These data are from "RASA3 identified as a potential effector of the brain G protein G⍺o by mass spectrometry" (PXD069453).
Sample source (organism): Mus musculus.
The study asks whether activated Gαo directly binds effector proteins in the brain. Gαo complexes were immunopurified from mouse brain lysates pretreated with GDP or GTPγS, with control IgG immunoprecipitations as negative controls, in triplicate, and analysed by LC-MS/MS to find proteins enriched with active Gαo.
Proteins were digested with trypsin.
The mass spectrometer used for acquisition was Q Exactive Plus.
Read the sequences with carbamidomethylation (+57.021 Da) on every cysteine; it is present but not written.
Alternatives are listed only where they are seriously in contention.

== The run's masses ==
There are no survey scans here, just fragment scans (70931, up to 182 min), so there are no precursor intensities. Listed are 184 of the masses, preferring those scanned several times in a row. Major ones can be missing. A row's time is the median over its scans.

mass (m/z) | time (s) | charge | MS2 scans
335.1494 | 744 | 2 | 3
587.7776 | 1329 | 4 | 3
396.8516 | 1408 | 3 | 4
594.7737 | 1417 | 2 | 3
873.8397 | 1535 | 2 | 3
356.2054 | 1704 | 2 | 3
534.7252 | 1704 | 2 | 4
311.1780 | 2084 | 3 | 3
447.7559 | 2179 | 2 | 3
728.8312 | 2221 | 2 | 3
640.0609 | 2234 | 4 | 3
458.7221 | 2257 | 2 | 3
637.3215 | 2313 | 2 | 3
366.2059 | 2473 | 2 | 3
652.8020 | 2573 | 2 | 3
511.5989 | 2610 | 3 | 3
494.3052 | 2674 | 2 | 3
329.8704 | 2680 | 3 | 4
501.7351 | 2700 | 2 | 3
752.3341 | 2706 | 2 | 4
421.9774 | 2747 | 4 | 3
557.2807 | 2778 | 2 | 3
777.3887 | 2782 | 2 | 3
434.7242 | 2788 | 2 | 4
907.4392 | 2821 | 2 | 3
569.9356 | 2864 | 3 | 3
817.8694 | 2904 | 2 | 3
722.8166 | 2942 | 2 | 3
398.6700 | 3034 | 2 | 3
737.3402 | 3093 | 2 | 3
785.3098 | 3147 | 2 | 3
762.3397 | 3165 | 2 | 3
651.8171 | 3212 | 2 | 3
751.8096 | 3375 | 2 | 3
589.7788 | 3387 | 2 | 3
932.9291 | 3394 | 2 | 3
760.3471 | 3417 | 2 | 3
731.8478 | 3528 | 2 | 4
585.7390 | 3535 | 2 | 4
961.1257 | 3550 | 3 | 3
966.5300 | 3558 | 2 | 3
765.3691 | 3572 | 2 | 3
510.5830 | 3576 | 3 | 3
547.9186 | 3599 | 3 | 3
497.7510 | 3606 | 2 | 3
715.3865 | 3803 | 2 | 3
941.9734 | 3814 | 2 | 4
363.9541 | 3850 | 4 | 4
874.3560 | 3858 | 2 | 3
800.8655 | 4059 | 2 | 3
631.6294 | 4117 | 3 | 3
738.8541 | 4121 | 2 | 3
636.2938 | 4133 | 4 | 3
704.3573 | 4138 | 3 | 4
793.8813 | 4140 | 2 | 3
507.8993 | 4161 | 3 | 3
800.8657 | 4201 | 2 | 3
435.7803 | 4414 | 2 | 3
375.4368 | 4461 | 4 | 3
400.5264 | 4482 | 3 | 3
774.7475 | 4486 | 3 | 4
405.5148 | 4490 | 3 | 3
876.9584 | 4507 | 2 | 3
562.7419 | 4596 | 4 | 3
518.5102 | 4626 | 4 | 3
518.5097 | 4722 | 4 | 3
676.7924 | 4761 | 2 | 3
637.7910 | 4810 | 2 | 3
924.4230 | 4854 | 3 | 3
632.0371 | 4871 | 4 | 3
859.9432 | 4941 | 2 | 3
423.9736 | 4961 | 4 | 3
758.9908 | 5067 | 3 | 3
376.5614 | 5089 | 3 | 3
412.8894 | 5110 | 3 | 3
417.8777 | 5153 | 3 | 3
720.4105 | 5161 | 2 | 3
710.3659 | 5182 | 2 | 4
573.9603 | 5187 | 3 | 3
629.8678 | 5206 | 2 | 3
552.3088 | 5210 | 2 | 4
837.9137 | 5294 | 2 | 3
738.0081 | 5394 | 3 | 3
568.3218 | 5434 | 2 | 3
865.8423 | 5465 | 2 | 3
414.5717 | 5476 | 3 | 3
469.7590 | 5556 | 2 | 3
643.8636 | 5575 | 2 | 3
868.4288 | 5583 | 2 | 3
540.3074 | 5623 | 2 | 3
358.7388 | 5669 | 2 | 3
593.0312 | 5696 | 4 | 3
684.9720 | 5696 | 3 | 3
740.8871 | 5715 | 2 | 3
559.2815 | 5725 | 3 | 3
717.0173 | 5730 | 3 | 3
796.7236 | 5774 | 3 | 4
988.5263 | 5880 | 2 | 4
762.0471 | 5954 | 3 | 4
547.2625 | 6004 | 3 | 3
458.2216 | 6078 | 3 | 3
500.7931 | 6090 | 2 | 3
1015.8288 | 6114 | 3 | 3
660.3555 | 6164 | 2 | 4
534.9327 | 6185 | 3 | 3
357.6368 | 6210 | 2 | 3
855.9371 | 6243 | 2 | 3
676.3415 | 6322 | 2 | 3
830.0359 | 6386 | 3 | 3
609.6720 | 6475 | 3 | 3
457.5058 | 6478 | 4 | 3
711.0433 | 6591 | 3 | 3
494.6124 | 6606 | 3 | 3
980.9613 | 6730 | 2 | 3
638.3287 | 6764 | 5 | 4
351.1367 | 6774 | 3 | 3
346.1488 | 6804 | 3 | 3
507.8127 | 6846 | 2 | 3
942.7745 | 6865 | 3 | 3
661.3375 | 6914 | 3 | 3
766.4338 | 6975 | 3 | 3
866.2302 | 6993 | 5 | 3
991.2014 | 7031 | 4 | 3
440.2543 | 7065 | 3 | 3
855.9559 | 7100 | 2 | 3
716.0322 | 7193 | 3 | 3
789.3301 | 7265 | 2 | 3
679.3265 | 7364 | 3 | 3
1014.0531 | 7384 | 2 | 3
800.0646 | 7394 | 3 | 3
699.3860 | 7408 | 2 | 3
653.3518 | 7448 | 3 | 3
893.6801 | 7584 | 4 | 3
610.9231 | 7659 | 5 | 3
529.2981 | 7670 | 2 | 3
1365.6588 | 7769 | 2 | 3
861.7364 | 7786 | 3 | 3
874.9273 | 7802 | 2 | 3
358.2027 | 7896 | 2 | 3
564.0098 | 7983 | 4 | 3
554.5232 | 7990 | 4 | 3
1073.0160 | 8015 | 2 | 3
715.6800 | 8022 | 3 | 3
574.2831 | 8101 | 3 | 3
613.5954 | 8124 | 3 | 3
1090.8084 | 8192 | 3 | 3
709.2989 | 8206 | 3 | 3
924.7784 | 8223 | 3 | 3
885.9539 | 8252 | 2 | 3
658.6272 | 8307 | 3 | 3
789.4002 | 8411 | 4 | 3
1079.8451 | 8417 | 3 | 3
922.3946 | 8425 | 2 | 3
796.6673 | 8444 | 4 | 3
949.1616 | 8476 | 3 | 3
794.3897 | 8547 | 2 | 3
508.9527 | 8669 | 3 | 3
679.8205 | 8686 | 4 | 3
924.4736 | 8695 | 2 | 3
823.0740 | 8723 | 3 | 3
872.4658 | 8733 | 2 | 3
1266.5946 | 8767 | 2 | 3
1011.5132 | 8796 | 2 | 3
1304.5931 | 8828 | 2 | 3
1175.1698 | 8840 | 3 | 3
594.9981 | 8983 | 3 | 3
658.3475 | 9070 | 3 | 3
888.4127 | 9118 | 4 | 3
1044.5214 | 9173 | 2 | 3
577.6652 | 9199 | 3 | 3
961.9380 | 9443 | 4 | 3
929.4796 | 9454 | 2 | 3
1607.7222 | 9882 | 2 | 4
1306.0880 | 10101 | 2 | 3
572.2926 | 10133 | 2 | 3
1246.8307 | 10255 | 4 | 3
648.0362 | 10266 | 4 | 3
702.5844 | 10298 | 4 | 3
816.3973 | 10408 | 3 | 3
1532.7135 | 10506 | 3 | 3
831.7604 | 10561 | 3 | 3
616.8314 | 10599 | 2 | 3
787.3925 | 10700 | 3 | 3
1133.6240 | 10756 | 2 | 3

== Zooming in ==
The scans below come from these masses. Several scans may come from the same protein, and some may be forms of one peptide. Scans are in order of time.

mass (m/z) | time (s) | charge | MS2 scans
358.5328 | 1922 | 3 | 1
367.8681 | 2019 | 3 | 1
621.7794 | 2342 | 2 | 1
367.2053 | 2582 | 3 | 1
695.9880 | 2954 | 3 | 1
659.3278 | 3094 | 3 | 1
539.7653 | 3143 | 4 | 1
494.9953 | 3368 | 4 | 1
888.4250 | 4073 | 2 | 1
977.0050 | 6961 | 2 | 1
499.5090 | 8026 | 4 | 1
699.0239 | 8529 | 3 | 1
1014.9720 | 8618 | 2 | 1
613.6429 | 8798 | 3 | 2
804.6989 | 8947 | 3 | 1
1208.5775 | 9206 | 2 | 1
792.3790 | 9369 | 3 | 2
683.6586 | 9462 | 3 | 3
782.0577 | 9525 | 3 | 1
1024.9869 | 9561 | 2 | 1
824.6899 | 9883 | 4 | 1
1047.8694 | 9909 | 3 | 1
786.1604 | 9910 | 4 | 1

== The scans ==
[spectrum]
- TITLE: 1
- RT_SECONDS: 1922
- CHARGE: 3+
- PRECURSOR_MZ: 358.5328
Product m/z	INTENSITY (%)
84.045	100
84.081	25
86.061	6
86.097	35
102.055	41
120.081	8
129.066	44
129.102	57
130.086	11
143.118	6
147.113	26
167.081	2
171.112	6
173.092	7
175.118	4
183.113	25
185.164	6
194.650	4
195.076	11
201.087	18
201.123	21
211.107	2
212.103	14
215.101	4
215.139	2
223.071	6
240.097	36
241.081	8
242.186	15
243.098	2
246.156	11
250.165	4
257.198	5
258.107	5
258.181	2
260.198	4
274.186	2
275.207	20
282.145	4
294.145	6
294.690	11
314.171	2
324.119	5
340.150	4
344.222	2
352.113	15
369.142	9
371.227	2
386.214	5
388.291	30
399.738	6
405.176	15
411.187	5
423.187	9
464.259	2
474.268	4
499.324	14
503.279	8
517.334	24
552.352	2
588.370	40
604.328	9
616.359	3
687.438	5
Annotation:
mz,ion
147.113,y1
275.207,y2
388.291,y3
194.650,y3 2+
517.334,y4
588.370,y5
294.690,y5 2+
687.438,y6
344.222,y6 2+
258.107,b2
129.102,y1-H2O
130.086,y1-NH3
257.198,y2-H2O
258.181,y2-NH3
499.324,y4-H2O
250.165,y4-H2O 2+
399.738,y7-H2O 2+
464.259,y8-NH3 2+
240.097,b2-H2O
241.081,b2-NH3
369.142,b3-H2O
102.055,a1
314.171,int. AEL
371.227,int. ELK
84.045,imm E-H2O
84.081,imm K-NH3
86.097,imm L/I
Suggested sequence: EQEVAELKK (confidence 99%)

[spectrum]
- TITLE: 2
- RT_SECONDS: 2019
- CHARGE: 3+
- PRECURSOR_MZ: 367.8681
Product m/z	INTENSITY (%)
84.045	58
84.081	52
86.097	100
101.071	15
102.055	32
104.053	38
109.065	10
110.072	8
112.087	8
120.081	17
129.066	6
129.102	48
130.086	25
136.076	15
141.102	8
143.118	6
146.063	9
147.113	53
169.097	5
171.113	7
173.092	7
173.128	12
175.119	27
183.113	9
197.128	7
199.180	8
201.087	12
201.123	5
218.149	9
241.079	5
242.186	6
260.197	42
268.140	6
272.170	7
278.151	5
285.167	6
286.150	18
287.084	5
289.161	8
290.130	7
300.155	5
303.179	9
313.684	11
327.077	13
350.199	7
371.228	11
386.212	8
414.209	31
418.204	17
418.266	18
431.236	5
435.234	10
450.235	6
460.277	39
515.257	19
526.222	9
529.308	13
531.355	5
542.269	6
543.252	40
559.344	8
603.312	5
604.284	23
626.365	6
Annotation:
mz,ion
147.113,y1
260.197,y2
460.277,y4
559.344,y5
286.150,b2
414.209,b3
543.252,b4
129.102,y1-H2O
130.086,y1-NH3
242.186,y2-H2O
371.228,y3-H2O
268.140,b2-H2O
526.222,b4-NH3
386.212,a3
515.257,a4
300.155,int. EVA
84.045,imm E-H2O
84.081,imm K-NH3
86.097,imm L/I
101.071,imm Q
102.055,imm E
112.087,imm R-NH3
Suggested sequence: REQEVAELK (confidence 99%)

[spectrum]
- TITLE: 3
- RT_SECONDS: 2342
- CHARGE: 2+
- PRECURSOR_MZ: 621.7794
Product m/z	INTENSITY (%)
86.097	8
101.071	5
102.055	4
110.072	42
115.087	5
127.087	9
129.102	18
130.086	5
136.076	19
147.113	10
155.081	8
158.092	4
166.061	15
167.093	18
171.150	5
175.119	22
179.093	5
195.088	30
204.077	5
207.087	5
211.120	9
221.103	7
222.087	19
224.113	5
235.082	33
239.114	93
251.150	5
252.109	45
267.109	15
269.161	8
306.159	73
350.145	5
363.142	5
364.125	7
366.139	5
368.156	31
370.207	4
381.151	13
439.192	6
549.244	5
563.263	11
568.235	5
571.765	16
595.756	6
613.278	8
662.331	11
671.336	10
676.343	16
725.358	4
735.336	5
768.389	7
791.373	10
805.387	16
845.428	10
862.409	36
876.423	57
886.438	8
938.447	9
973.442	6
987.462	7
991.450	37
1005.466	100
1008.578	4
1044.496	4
Annotation:
mz,ion
175.119,y1
306.159,y2
549.244,y4
662.331,y5
791.373,y6
862.409,y7
991.450,y8
252.109,b2
381.151,b3
158.092,y1-NH3
973.442,y8-H2O
235.082,b2-NH3
363.142,b3-H2O
364.125,b3-NH3
224.113,a2
86.097,imm L/I
101.071,imm Q
102.055,imm E
110.072,imm H
Suggested sequence: NHEAQ[+0.9840]IQDMR (confidence 98%)

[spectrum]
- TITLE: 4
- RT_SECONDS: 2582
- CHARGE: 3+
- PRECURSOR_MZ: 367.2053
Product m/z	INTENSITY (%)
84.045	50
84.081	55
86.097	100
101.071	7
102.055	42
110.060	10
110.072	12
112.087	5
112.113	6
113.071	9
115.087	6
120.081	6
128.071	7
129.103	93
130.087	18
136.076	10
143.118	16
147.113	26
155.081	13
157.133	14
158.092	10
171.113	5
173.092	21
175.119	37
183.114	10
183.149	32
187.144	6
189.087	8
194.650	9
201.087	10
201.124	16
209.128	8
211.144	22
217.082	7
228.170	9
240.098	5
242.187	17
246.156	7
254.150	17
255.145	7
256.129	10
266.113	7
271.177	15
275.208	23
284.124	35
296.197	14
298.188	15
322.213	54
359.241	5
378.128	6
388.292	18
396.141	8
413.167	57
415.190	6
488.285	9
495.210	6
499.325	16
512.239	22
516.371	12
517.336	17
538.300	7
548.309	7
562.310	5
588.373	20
Compared with scan 1, the neutral mass is about 26.02 Da heavier. The peaks in common include scan 1's y1, y2, y3, y3 2+, y4 and y5. Shifted by that mass: that scan's b2 to 284.124.
Annotation:
mz,ion
147.113,y1
275.208,y2
388.292,y3
194.650,y3 2+
517.336,y4
588.373,y5
284.124,b2
413.167,b3
512.239,b4
129.103,y1-H2O
130.087,y1-NH3
499.325,y4-H2O
266.113,b2-H2O
396.141,b3-NH3
495.210,b4-NH3
128.071,a1
256.129,a2
84.045,imm E-H2O
84.081,imm K-NH3
86.097,imm L/I
101.071,imm Q
102.055,imm E
Suggested sequence: [+26.0157]-EQEVAELKK (confidence 85%)

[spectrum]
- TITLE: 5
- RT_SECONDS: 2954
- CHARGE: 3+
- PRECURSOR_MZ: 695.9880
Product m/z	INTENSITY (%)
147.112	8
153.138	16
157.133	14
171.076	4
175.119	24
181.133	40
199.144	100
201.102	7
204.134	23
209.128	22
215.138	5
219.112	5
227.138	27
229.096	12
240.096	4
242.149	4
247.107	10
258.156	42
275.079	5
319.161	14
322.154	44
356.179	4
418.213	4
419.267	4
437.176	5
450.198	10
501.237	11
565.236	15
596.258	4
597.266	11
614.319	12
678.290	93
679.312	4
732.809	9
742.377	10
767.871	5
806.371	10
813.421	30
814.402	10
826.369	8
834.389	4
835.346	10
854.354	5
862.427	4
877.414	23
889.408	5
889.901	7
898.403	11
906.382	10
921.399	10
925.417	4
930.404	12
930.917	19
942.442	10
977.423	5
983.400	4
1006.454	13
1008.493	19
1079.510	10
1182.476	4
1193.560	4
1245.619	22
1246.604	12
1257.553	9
Annotation:
mz,ion
175.119,y1
322.154,y2
437.176,y3
565.236,y4
806.371,y6
877.414,y7
1006.454,y8
1257.553,y10
930.404,y15 2+
227.138,b2
356.179,b3
258.156,y2-CH4SO
501.237,y4-CH4SO
614.319,y5-CH4SO
742.377,y6-CH4SO
813.421,y7-CH4SO
1079.510,y9-CH4SO
1193.560,y10-CH4SO
898.403,y15-CH4SO 2+
921.399,y15-H2O 2+
209.128,b2-H2O
925.417,b8-H2O
596.258,b10-H2O 2+
199.144,a2
Suggested sequence: [+42.0106]-ALEDETKNHEAQIQDM[+15.9949]R (confidence 85%)

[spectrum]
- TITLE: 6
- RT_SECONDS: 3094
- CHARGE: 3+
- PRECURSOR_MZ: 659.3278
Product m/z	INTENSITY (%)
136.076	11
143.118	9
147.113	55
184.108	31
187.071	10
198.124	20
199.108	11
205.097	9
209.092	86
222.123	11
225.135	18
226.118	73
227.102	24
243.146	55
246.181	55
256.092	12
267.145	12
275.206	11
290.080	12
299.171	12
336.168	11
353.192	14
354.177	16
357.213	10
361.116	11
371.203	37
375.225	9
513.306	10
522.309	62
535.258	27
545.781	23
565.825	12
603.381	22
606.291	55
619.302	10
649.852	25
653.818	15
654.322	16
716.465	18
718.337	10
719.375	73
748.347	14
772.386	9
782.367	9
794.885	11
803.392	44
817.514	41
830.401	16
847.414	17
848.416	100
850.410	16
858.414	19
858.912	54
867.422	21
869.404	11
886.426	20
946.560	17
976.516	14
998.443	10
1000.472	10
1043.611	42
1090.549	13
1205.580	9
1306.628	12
Annotation:
mz,ion
147.113,y1
246.181,y2
375.225,y3
535.258,y4
606.291,y5
719.375,y6
848.416,y7
976.516,y8
1090.549,y9
545.781,y9 2+
1205.580,y10
1306.628,y11
653.818,y11 2+
718.337,y12 2+
803.392,y14 2+
867.422,y15 2+
243.146,b2
371.203,b3
886.426,b8
1000.472,b9
357.213,y3-H2O
830.401,y7-H2O
794.885,y14-NH3 2+
858.414,y15-H2O 2+
858.912,y15-NH3 2+
225.135,b2-H2O
226.118,b2-NH3
353.192,b3-H2O
354.177,b3-NH3
869.404,b8-NH3
290.080,int. CE
299.171,int. QGL
361.116,int. ACE
654.322,y11 2+ iso1
Suggested sequence: NKQGLETDNKELACEVK (confidence 99%)
Probable second peptide in the scan: EGSPETLTNLKK/2 at m/z 658.86, with b2 187.071, y2 275.206, y5 603.381, y6 716.465, y7 817.514, y8 946.560, y9 1043.611

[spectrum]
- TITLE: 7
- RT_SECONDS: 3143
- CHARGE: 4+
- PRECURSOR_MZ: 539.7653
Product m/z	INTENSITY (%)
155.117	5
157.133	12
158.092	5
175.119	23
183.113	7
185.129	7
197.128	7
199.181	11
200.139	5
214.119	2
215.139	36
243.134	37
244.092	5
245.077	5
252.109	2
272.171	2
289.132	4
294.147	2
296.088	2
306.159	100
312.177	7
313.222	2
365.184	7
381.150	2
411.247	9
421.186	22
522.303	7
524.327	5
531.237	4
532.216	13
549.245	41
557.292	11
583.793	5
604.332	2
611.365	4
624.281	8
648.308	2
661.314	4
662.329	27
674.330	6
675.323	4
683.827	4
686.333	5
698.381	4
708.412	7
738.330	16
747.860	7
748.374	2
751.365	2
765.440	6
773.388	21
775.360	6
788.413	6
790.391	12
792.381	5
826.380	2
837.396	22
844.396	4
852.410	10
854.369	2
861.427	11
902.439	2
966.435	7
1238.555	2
Against scan 3, the neutral mass is about 913.49 Da heavier. Shared peaks include scan 3's y1, y2, y4 and y5.
Annotation:
mz,ion
175.119,y1
306.159,y2
421.186,y3
549.245,y4
662.329,y5
790.391,y6
861.427,y7
200.139,b2
313.222,b3
557.292,b5
686.333,b6
583.793,b10 2+
648.308,b11 2+
683.827,b12 2+
747.860,b13 2+
661.314,b17 3+
158.092,y1-NH3
289.132,y2-NH3
531.237,y4-H2O
532.216,y4-NH3
844.396,y7-NH3
183.113,b2-NH3
675.323,b12-NH3 2+
157.133,int. AL-CO
185.129,int. AL
215.139,int. LE-CO
243.134,int. LE
244.092,int. QD
245.077,int. ED
252.109,int. NH
381.150,int. NHE
Suggested sequence: KALEDETKNHEAQIQDMR (confidence 99%)

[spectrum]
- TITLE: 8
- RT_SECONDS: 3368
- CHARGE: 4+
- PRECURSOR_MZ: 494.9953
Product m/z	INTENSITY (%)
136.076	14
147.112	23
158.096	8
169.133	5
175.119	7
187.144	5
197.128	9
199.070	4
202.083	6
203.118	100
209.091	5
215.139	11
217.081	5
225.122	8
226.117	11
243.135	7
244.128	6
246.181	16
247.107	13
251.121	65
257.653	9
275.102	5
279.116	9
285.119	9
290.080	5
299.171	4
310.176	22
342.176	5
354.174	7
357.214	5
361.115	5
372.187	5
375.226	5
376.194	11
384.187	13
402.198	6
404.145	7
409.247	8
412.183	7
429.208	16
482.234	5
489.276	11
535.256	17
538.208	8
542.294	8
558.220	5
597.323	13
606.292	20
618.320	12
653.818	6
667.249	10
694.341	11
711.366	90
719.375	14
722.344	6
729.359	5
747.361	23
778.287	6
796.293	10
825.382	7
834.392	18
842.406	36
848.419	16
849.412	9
Against scan 6, the neutral mass is about 0.99 Da heavier. Shared peaks include that scan's y1, y2, y3, y4, y5, y6, y7 and y11 2+. Moved by the same mass: that scan's b3 to 372.187.
Annotation:
mz,ion
147.112,y1
246.181,y2
375.226,y3
535.256,y4
606.292,y5
719.375,y6
848.419,y7
653.818,y11 2+
402.198,y14 4+
244.128,b2
372.187,b3
429.208,b4
542.294,b5
357.214,y3-H2O
226.117,b2-H2O
354.174,b3-H2O
412.183,b4-NH3
299.171,int. QGL
361.115,int. ACE
Suggested sequence: N[+0.9840]KQGLETDNKELACEVK (confidence 85%); NKQ[+0.9840]GLETDNKELACEVK (confidence 15%)
The site of the modification is ambiguous.

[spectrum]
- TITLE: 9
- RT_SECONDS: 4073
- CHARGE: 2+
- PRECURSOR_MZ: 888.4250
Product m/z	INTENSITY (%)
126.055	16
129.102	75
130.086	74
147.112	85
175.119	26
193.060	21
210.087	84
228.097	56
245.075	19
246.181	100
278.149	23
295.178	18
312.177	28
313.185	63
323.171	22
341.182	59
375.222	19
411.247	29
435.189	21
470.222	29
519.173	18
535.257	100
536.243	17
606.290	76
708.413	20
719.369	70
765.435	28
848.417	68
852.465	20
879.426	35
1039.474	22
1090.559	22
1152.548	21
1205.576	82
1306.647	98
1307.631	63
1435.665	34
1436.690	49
Against scan 6, this peptide measures about 200.13 Da lighter. Recurring here: that scan's y3, y4, y5, y6, y7, y9, y10 and y11.
Annotation:
mz,ion
147.112,y1
246.181,y2
375.222,y3
535.257,y4
606.290,y5
719.369,y6
848.417,y7
1090.559,y9
1205.576,y10
1306.647,y11
1435.665,y12
228.097,b2
341.182,b3
470.222,b4
129.102,y1-H2O
130.086,y1-NH3
210.087,b2-H2O
323.171,b3-H2O
1039.474,b9-H2O
1152.548,b10-H2O
313.185,a3
879.426,parent-H2O 2+
Suggested sequence: [+42.0106]-QGLETDNKELACEVK (confidence 70%)

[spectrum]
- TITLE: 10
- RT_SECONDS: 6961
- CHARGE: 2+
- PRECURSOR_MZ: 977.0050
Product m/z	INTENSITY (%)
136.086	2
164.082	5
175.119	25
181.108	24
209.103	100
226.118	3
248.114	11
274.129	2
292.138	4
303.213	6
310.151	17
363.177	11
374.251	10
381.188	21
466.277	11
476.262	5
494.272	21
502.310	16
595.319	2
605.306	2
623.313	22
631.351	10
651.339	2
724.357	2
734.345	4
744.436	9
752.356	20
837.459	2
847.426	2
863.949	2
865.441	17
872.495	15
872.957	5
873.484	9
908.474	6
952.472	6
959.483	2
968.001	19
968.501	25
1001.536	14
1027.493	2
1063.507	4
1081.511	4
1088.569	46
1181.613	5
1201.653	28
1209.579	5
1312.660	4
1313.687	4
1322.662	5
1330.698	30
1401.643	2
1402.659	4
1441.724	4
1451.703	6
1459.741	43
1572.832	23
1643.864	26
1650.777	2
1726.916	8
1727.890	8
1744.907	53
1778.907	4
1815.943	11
Annotation:
mz,ion
175.119,y1
303.213,y2
374.251,y3
502.310,y4
631.351,y5
744.436,y6
872.495,y7
1001.536,y8
1088.569,y9
1201.653,y10
1330.698,y11
1459.741,y12
1572.832,y13
1643.864,y14
1744.907,y15
872.957,y15 2+
1815.943,y16
908.474,y16 2+
209.103,b2
310.151,b3
381.188,b4
494.272,b5
623.313,b6
752.356,b7
865.441,b8
952.472,b9
1081.511,b10
1209.579,b11
1322.662,b12
1451.703,b13
1778.907,b16
1441.724,y12-H2O
1727.890,y15-NH3
863.949,y15-H2O 2+
292.138,b3-H2O
363.177,b4-H2O
476.262,b5-H2O
605.306,b6-H2O
734.345,b7-H2O
847.426,b8-H2O
1063.507,b10-H2O
181.108,a2
466.277,a5
595.319,a6
968.001,parent-H2O 2+
968.501,parent-NH3 2+
Suggested sequence: HATALEELSEQLEQAKR (confidence 99%)

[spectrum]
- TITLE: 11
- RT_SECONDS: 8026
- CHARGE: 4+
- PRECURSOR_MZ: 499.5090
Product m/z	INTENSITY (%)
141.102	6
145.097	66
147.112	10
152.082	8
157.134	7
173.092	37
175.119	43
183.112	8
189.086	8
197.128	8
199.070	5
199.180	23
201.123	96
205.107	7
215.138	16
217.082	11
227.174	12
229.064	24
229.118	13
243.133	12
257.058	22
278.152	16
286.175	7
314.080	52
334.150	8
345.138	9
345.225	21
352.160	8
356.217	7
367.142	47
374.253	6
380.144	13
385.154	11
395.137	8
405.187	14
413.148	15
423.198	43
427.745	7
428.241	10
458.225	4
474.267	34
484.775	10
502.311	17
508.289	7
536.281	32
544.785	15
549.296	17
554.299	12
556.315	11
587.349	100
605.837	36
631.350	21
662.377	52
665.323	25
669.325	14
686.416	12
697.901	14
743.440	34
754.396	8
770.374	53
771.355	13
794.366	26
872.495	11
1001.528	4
Against scan 10, the neutral mass is about 42.01 Da heavier. Recurring here: scan 10's y1, y3, y4, y5, y7 and y8. Moved by the same mass: that scan's b3 to 352.160, b4 to 423.198, b5 to 536.281, b6 to 665.323, b7 to 794.366.
Annotation:
mz,ion
175.119,y1
374.253,y3
502.311,y4
631.350,y5
872.495,y7
1001.528,y8
544.785,y9 2+
352.160,b3
423.198,b4
536.281,b5
665.323,b6
794.366,b7
427.745,y7-H2O 2+
428.241,y7-NH3 2+
334.150,b3-H2O
405.187,b4-H2O
152.082,a1
508.289,a5
286.175,int. TAL
345.138,int. SEQ
458.225,int. LSEQ
Suggested sequence: [+42.0106]-HATALEELSEQLEQAKR (confidence 90%)

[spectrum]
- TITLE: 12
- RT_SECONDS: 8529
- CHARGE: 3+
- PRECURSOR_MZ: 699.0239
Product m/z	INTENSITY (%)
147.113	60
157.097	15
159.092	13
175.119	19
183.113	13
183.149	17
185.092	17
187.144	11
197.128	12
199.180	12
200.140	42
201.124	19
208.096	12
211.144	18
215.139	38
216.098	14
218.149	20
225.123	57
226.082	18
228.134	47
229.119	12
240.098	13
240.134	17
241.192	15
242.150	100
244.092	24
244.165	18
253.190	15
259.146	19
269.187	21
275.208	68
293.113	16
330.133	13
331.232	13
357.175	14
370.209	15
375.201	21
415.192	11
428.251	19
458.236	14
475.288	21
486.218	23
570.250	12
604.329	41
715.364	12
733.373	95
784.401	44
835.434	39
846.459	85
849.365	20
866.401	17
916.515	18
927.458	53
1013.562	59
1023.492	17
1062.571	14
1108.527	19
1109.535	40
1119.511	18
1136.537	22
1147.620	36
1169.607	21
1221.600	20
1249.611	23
Annotation:
mz,ion
147.113,y1
275.208,y2
475.288,y4
604.329,y5
733.373,y6
846.459,y7
1147.620,y10
927.458,y16 2+
242.150,b2
849.365,b7
1249.611,b11
715.364,y6-H2O
225.123,b2-NH3
187.144,int. TL-CO
197.128,int. TL-H2O
201.124,int. LD-CO
215.139,int. TL
229.119,int. LD
Suggested sequence: LQNELDNVSTLLEEAEKK with a sodium ion in place of a proton (+21.982 Da) (unlocalised) (confidence 90%)

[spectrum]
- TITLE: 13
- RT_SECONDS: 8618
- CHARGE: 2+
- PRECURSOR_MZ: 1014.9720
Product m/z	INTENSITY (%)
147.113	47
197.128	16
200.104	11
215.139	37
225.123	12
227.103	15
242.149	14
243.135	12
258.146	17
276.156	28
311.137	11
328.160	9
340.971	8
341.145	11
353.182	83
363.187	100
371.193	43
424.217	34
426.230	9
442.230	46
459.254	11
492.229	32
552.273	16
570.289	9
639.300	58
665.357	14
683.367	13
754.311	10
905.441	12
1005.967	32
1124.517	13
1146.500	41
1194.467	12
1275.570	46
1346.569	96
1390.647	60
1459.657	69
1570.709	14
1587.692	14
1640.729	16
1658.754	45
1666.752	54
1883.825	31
Annotation:
mz,ion
147.113,y1
276.156,y2
363.187,y3
492.229,y4
639.300,y5
1124.517,y9
1346.569,y11
1459.657,y12
1658.754,y14
243.135,b2
371.193,b3
442.230,b4
570.289,b5
683.367,b6
905.441,b8
1390.647,b12
1666.752,b14
258.146,y2-H2O
1640.729,y14-H2O
225.123,b2-H2O
353.182,b3-H2O
424.217,b4-H2O
552.273,b5-H2O
665.357,b6-H2O
215.139,a2
1005.967,parent-H2O 2+
200.104,int. QA
242.149,int. LQ
328.160,int. QAQ
Suggested sequence: ELQAQIAELQEDFESEK plus a sodium ion in place of a proton (+21.982 Da), site not determined (confidence 90%)

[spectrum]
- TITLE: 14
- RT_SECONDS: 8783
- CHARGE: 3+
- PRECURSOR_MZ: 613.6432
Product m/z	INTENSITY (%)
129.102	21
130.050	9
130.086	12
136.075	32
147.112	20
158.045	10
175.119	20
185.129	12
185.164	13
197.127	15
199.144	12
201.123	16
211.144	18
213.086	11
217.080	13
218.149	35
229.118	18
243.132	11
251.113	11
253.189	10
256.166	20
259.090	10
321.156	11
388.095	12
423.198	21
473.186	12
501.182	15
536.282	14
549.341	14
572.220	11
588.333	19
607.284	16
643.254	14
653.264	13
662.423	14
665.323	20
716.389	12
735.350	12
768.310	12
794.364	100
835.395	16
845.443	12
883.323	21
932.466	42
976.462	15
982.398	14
Compared with scan 11, this peptide measures about 156.10 Da lighter. Shared peaks include scan 11's b4, b5, b6 and b7. Shifted by that mass: scan 11's y3 to 218.149 (y2 here), y7 to 716.389 (y6 here), y8 to 845.443 (y7 here).
Annotation:
mz,ion
147.112,y1
218.149,y2
588.333,y5
716.389,y6
845.443,y7
932.466,y8
251.113,b2
423.198,b4
536.282,b5
665.323,b6
794.364,b7
129.102,y1-H2O
130.086,y1-NH3
201.123,y2-NH3
976.462,b9-H2O
185.129,int. AL
217.080,int. SE
243.132,int. LE
259.090,int. EE
Suggested sequence: [+42.0106]-HATALEELSEQLEQAK (confidence 85%)

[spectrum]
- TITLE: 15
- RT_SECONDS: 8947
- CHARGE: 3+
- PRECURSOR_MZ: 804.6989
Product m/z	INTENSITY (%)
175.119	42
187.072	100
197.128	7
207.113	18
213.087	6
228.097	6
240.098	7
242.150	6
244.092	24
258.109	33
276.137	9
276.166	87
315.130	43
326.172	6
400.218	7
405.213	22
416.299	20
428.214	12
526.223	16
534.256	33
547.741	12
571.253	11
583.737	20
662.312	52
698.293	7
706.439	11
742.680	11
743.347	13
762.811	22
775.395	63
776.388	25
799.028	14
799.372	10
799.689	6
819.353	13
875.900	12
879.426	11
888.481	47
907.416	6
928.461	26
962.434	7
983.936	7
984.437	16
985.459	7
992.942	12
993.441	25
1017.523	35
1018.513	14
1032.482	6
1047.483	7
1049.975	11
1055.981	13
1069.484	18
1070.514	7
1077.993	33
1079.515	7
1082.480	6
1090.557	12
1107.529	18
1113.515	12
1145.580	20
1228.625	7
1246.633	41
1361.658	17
Annotation:
mz,ion
175.119,y1
276.166,y2
405.213,y3
534.256,y4
662.312,y5
775.395,y6
888.481,y7
1017.523,y8
1145.580,y9
1246.633,y10
1361.658,y11
992.942,y16 2+
1077.993,y18 2+
1113.515,y19 2+
742.680,y19 3+
187.072,b2
258.109,b3
315.130,b4
428.214,b5
1228.625,y10-H2O
983.936,y16-H2O 2+
984.437,y16-NH3 2+
1069.484,y18-NH3 2+
240.098,b3-H2O
400.218,a5
799.028,parent-NH3 3+
242.150,int. QL
244.092,int. QD
993.441,y16 2+ iso1
Suggested sequence: DAAGLESQLQDTQELLQEETR and a calcium ion in place of two protons (+37.947 Da), position not fixed by the fragments (confidence 90%)

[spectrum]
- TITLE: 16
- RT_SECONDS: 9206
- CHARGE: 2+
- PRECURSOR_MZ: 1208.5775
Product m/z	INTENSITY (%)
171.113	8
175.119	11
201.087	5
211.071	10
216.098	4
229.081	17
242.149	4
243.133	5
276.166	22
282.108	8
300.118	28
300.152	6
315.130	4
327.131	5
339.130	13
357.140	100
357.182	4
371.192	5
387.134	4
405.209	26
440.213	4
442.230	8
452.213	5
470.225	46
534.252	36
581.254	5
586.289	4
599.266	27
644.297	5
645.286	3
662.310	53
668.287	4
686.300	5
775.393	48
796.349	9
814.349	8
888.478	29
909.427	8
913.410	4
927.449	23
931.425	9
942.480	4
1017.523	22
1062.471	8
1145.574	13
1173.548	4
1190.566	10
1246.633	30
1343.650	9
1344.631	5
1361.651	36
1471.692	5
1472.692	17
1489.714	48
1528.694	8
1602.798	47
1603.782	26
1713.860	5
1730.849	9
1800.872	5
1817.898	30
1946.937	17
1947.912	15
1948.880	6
Compared with scan 15, the neutral mass is about 4.07 Da heavier. The peaks in common include that scan's y4, y5, y6, y7, y8, y9, y10 and y11.
Annotation:
mz,ion
175.119,y1
276.166,y2
405.209,y3
534.252,y4
662.310,y5
775.393,y6
888.478,y7
1017.523,y8
1145.574,y9
1246.633,y10
1361.651,y11
1489.714,y12
1602.798,y13
1730.849,y14
1817.898,y15
1946.937,y16
229.081,b2
300.118,b3
357.140,b4
470.225,b5
599.266,b6
686.300,b7
814.349,b8
927.449,b9
644.297,y5-H2O
645.286,y5-NH3
1343.650,y11-H2O
1344.631,y11-NH3
1471.692,y12-H2O
1472.692,y12-NH3
1800.872,y15-NH3
211.071,b2-H2O
282.108,b3-H2O
339.130,b4-H2O
452.213,b5-H2O
581.254,b6-H2O
668.287,b7-H2O
796.349,b8-H2O
909.427,b9-H2O
201.087,a2
442.230,a5
171.113,int. GL
216.098,int. SQ
242.149,int. QL
243.133,int. LE
371.192,int. QEL
Suggested sequence: [+42.0106]-DAAGLESQLQDTQELLQEETR (confidence 65%)

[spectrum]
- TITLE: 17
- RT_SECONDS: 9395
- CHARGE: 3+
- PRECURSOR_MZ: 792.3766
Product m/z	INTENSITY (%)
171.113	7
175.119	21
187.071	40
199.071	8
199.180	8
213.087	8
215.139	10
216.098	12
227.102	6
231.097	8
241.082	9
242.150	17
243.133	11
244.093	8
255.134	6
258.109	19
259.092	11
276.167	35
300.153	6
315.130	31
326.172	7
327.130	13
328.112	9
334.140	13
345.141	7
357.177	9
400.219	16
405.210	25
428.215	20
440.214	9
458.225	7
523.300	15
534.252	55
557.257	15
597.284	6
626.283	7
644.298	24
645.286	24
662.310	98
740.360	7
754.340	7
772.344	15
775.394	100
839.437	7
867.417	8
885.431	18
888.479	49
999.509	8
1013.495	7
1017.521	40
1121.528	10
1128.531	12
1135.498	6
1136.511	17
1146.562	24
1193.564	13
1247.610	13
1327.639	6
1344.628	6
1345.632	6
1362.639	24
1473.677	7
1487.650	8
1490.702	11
Against scan 15, the neutral mass is about 36.97 Da lighter. Recurring here: that scan's y1, y2, y3, y4, y5, y6, y7 and y8.
Annotation:
mz,ion
175.119,y1
276.167,y2
405.210,y3
534.252,y4
662.310,y5
775.394,y6
888.479,y7
1017.521,y8
1146.562,y9
1247.610,y10
1362.639,y11
1490.702,y12
187.071,b2
258.109,b3
315.130,b4
428.215,b5
557.257,b6
772.344,b8
885.431,b9
1013.495,b10
1487.650,b14
645.286,y5-NH3
999.509,y8-H2O
1344.628,y11-H2O
1473.677,y12-NH3
626.283,b7-H2O
754.340,b8-H2O
867.417,b9-H2O
400.219,a5
171.113,int. GL
213.087,int. TQ[+0.9840]-H2O
215.139,int. LE-CO
216.098,int. SQ
231.097,int. TQ[+0.9840]
241.082,int. Q[+0.9840]E-H2O
242.150,int. QL
243.133,int. LE
244.093,int. QD
259.092,int. Q[+0.9840]E
300.153,int. GLE
327.130,int. ESQ-H2O
345.141,int. ESQ
357.177,int. LQD
458.225,int. LESQ
1345.632,y11-H2O iso1
Suggested sequence: DAAGLESQLQDTQ[+0.9840]ELLQEETR (confidence 99%)

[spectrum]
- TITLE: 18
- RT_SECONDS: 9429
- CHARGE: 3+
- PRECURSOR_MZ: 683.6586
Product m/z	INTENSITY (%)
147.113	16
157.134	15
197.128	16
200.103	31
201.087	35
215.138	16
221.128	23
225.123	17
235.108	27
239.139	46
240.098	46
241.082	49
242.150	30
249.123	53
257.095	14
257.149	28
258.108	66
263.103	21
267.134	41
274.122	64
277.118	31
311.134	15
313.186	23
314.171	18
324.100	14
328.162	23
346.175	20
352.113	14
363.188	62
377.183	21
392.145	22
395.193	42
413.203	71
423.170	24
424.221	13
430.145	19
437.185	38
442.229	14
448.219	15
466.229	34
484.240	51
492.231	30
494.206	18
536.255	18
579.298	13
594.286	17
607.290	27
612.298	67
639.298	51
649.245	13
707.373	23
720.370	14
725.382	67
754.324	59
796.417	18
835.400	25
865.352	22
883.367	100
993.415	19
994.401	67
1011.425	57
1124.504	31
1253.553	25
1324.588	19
Against scan 13, the neutral mass is about 20.02 Da heavier. Shared peaks include that scan's y1, y3, y4, y5 and y9.
Annotation:
mz,ion
147.113,y1
363.188,y3
492.231,y4
639.298,y5
754.324,y6
883.367,y7
1011.425,y8
1124.504,y9
1253.553,y10
1324.588,y11
413.203,b3
484.240,b4
612.298,b5
725.382,b6
796.417,b7
865.352,y7-H2O
993.415,y8-H2O
994.401,y8-NH3
267.134,b2-H2O
395.193,b3-H2O
466.229,b4-H2O
594.286,b5-H2O
707.373,b6-H2O
257.149,a2
200.103,int. QA
201.087,int. AE
235.108,int. DF-CO
240.098,int. QE-H2O
242.150,int. LQ
249.123,int. FE-CO
258.108,int. QE
263.103,int. DF
277.118,int. FE
313.186,int. LQA
314.171,int. IAE
328.162,int. QAQ
392.145,int. EDF
442.229,int. QIAE
Suggested sequence: [+42.0106]-ELQAQIAELQEDFESEK (confidence 70%)

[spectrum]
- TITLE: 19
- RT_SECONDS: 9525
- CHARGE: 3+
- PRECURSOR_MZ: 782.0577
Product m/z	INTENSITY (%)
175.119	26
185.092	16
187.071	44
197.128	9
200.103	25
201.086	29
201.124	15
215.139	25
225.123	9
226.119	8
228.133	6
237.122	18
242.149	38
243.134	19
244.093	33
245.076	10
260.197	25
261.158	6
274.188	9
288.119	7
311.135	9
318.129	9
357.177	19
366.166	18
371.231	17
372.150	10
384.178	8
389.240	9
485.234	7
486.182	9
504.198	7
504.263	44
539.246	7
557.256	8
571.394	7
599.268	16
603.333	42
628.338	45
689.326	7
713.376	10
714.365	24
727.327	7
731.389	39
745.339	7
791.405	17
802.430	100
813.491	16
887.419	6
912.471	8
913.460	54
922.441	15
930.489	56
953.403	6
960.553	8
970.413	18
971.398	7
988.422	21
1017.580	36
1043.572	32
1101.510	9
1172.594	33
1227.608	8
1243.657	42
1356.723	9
Annotation:
mz,ion
260.197,y2
389.240,y3
504.263,y4
603.333,y5
731.389,y6
802.430,y7
930.489,y8
1043.572,y9
1172.594,y10
1243.657,y11
1356.723,y12
187.071,b2
288.119,b3
504.198,b5
745.339,b7
988.422,b9
1101.510,b10
371.231,y3-H2O
713.376,y6-H2O
714.365,y6-NH3
912.471,y8-H2O
913.460,y8-NH3
791.405,y14-H2O 2+
486.182,b5-H2O
599.268,b6-H2O
727.327,b7-H2O
970.413,b9-H2O
971.398,b9-NH3
200.103,int. QA
201.086,int. AE
215.139,int. EL-CO
225.123,int. EL-H2O
228.133,int. QV
242.149,int. LQ
243.134,int. EL
244.093,int. QD
245.076,int. DE
318.129,int. TTD
357.177,int. DLQ
372.150,int. QDQ
485.234,int. LQDQ
Suggested sequence: GETTDLQDQIAELQAQVDELK (confidence 99%)

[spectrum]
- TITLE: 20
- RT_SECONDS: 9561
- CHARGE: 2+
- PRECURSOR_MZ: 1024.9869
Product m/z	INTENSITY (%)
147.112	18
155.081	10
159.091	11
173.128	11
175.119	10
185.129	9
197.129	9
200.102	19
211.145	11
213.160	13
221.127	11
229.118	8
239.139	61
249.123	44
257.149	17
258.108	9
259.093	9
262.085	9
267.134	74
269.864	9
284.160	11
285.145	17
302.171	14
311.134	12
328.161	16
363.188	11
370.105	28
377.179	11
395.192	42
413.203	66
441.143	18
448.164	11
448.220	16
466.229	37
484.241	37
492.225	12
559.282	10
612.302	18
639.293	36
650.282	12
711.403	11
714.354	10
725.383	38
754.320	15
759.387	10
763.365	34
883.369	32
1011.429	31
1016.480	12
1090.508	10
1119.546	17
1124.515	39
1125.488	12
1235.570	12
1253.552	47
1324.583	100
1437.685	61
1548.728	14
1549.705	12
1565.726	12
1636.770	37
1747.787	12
Against scan 13, this peptide measures about 20.03 Da heavier. Shared peaks include scan 13's y1, y3, y4, y5 and y9.
Annotation:
mz,ion
147.112,y1
363.188,y3
492.225,y4
639.293,y5
754.320,y6
883.369,y7
1011.429,y8
1124.515,y9
1253.552,y10
1324.583,y11
1437.685,y12
1565.726,y13
1636.770,y14
285.145,b2
413.203,b3
484.241,b4
612.302,b5
725.383,b6
1548.728,y13-NH3
1747.787,y15-NH3
267.134,b2-H2O
395.192,b3-H2O
466.229,b4-H2O
257.149,a2
1016.480,parent-NH3 2+
185.129,int. IA
200.102,int. QA
258.108,int. QE
328.161,int. QAQ
Suggested sequence: [+42.0106]-ELQAQIAELQEDFESEK (confidence 75%)

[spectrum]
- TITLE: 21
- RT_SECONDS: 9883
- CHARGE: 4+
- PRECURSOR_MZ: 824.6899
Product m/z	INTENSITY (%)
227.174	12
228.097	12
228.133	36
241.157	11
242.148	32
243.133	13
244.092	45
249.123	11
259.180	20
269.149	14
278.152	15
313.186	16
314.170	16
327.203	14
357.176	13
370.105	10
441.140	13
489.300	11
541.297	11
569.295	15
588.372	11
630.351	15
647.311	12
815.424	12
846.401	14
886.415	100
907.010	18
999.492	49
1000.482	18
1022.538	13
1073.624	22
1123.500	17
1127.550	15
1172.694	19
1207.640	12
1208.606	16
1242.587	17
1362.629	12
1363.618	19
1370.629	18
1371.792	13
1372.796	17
Annotation:
mz,ion
489.300,y4
588.372,y5
1073.624,y9
1172.694,y10
1371.792,y12
907.010,y16 2+
569.295,b5
886.415,b8
999.492,b9
1127.550,b10
1242.587,b11
1370.629,b12
541.297,a5
313.186,int. QIA
314.170,int. IAE
357.176,int. DLQ
1372.796,y12 iso1
Suggested sequence: [+26.0157]-KLDGETTDLQDQIAELQAQVDELKVQLTK (confidence 25%)

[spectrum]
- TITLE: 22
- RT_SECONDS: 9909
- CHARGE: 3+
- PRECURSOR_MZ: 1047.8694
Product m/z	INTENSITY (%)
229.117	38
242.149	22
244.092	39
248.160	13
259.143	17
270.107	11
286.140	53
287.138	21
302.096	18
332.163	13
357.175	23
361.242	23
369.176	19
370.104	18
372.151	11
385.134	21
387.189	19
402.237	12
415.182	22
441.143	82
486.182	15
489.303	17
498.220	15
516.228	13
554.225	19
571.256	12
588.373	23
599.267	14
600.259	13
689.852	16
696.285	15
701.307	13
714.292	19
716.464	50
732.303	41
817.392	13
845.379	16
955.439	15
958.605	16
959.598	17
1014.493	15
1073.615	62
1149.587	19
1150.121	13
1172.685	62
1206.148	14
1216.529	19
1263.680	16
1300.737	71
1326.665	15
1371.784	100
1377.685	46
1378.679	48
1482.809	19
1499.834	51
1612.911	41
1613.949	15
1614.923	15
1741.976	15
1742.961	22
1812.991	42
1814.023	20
Annotation:
mz,ion
248.160,y2
361.242,y3
489.303,y4
588.373,y5
716.464,y6
958.605,y8
1073.615,y9
1172.685,y10
1300.737,y11
1371.784,y12
1499.834,y13
1612.911,y14
1741.976,y15
1812.991,y16
229.117,b2
286.140,b3
415.182,b4
516.228,b5
732.303,b7
845.379,b8
1216.529,b11
1482.809,y13-NH3
498.220,b5-H2O
599.267,b6-H2O
714.292,b7-H2O
955.439,b9-H2O
387.189,a4
817.392,a8
242.149,int. LQ
244.092,int. QD
302.096,int. DGE
357.175,int. DLQ
372.151,int. QDQ
Suggested sequence: LDGETTDLQDQIAELQAQVDELKVQLTK (confidence 90%)

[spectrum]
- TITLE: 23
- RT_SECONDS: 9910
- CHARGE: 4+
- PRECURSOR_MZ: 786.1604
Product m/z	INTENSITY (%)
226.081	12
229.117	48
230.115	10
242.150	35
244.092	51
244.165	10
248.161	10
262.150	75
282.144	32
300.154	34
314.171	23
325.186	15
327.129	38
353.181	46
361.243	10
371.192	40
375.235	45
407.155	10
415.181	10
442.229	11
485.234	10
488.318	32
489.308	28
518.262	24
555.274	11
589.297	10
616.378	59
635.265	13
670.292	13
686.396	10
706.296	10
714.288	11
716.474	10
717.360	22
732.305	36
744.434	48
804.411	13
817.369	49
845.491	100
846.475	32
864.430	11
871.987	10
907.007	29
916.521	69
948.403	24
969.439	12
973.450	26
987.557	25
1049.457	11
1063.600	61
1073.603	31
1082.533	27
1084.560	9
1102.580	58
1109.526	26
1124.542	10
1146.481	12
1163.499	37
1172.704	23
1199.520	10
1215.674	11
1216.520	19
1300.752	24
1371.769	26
Same neutral mass as scan 22, in a different charge state and at about the same time. Recurring here: scan 22's y2, y3, y4, y6, y9, y10, y11 and y12.
Annotation:
mz,ion
248.161,y2
361.243,y3
489.308,y4
716.474,y6
1073.603,y9
1172.704,y10
1300.752,y11
1371.769,y12
686.396,y12 2+
907.007,y16 2+
229.117,b2
415.181,b4
732.305,b7
973.450,b9
1216.520,b11
714.288,b7-H2O
1199.520,b11-NH3
314.171,int. IAE
353.181,int. ELQ-H2O
371.192,int. ELQ
442.229,int. QIAE
485.234,int. LQDQ
Suggested sequence: LDGETTDLQDQIAELQAQVDELKVQLTK (confidence 99%)

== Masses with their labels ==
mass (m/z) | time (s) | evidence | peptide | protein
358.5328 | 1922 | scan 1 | EQEVAELKK | Myh10
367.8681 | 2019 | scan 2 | REQEVAELK | Myh10
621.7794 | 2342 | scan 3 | NHEAQ[+0.9840]IQDMR | Myh10
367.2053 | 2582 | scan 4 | [+26.0157]-EQEVAELKK | Myh10
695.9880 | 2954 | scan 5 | [+42.0106]-ALEDETKNHEAQIQDM[+15.9949]R | Myh10
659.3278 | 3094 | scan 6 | NKQGLETDNKELACEVK | Myh10
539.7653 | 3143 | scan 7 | KALEDETKNHEAQIQDMR | Myh10
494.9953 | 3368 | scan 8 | N[+0.9840]KQGLETDNKELACEVK (site uncertain) | Myh10
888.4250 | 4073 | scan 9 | [+42.0106]-QGLETDNKELACEVK (uncertain) | Myh10, if the peptide is right
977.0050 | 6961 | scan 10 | HATALEELSEQLEQAKR | Myh10
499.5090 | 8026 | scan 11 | [+42.0106]-HATALEELSEQLEQAKR | Myh10
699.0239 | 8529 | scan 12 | LQNELDNVSTLLEEAEKK + a sodium ion in place of a proton (+21.982 Da) (site open) | Myh10
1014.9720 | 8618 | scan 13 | ELQAQIAELQEDFESEK with a sodium ion in place of a proton (+21.982 Da) (unlocalised) | Myh10
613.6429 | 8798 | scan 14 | [+42.0106]-HATALEELSEQLEQAK | Myh10
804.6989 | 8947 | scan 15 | DAAGLESQLQDTQELLQEETR with a calcium ion in place of two protons (+37.947 Da); the site is not settled | Myh10
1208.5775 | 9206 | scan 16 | [+42.0106]-DAAGLESQLQDTQELLQEETR (uncertain) | Myh10, if the peptide is right
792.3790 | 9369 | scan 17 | DAAGLESQLQDTQ[+0.9840]ELLQEETR | Myh10
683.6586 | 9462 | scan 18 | [+42.0106]-ELQAQIAELQEDFESEK (uncertain) | Myh10, if the peptide is right
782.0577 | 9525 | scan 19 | GETTDLQDQIAELQAQVDELK | Myh10
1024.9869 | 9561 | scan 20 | [+42.0106]-ELQAQIAELQEDFESEK (uncertain) | Myh10, if the peptide is right
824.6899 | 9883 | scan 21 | [+26.0157]-KLDGETTDLQDQIAELQAQVDELKVQLTK (only a guess) | Myh10, if the peptide is right
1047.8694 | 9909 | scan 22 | LDGETTDLQDQIAELQAQVDELKVQLTK | Myh10
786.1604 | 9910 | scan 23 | LDGETTDLQDQIAELQAQVDELKVQLTK | Myh10

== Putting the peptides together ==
- Scans 1, 2, 3, 4, 5, 6, 7, 8, 10, 11, 12, 13, 14, 15, 17, 19, 22 and 23: 13 peptides of Myosin-10 (Myh10, Q61879). These scans cover residues 1060-1087, 1115-1131, 1172-1198, 1201-1217, 1225-1241, 1285-1302 and 1309-1329 of its 1976 residues. Scans 9, 16, 18, 20 and 21 may belong here too.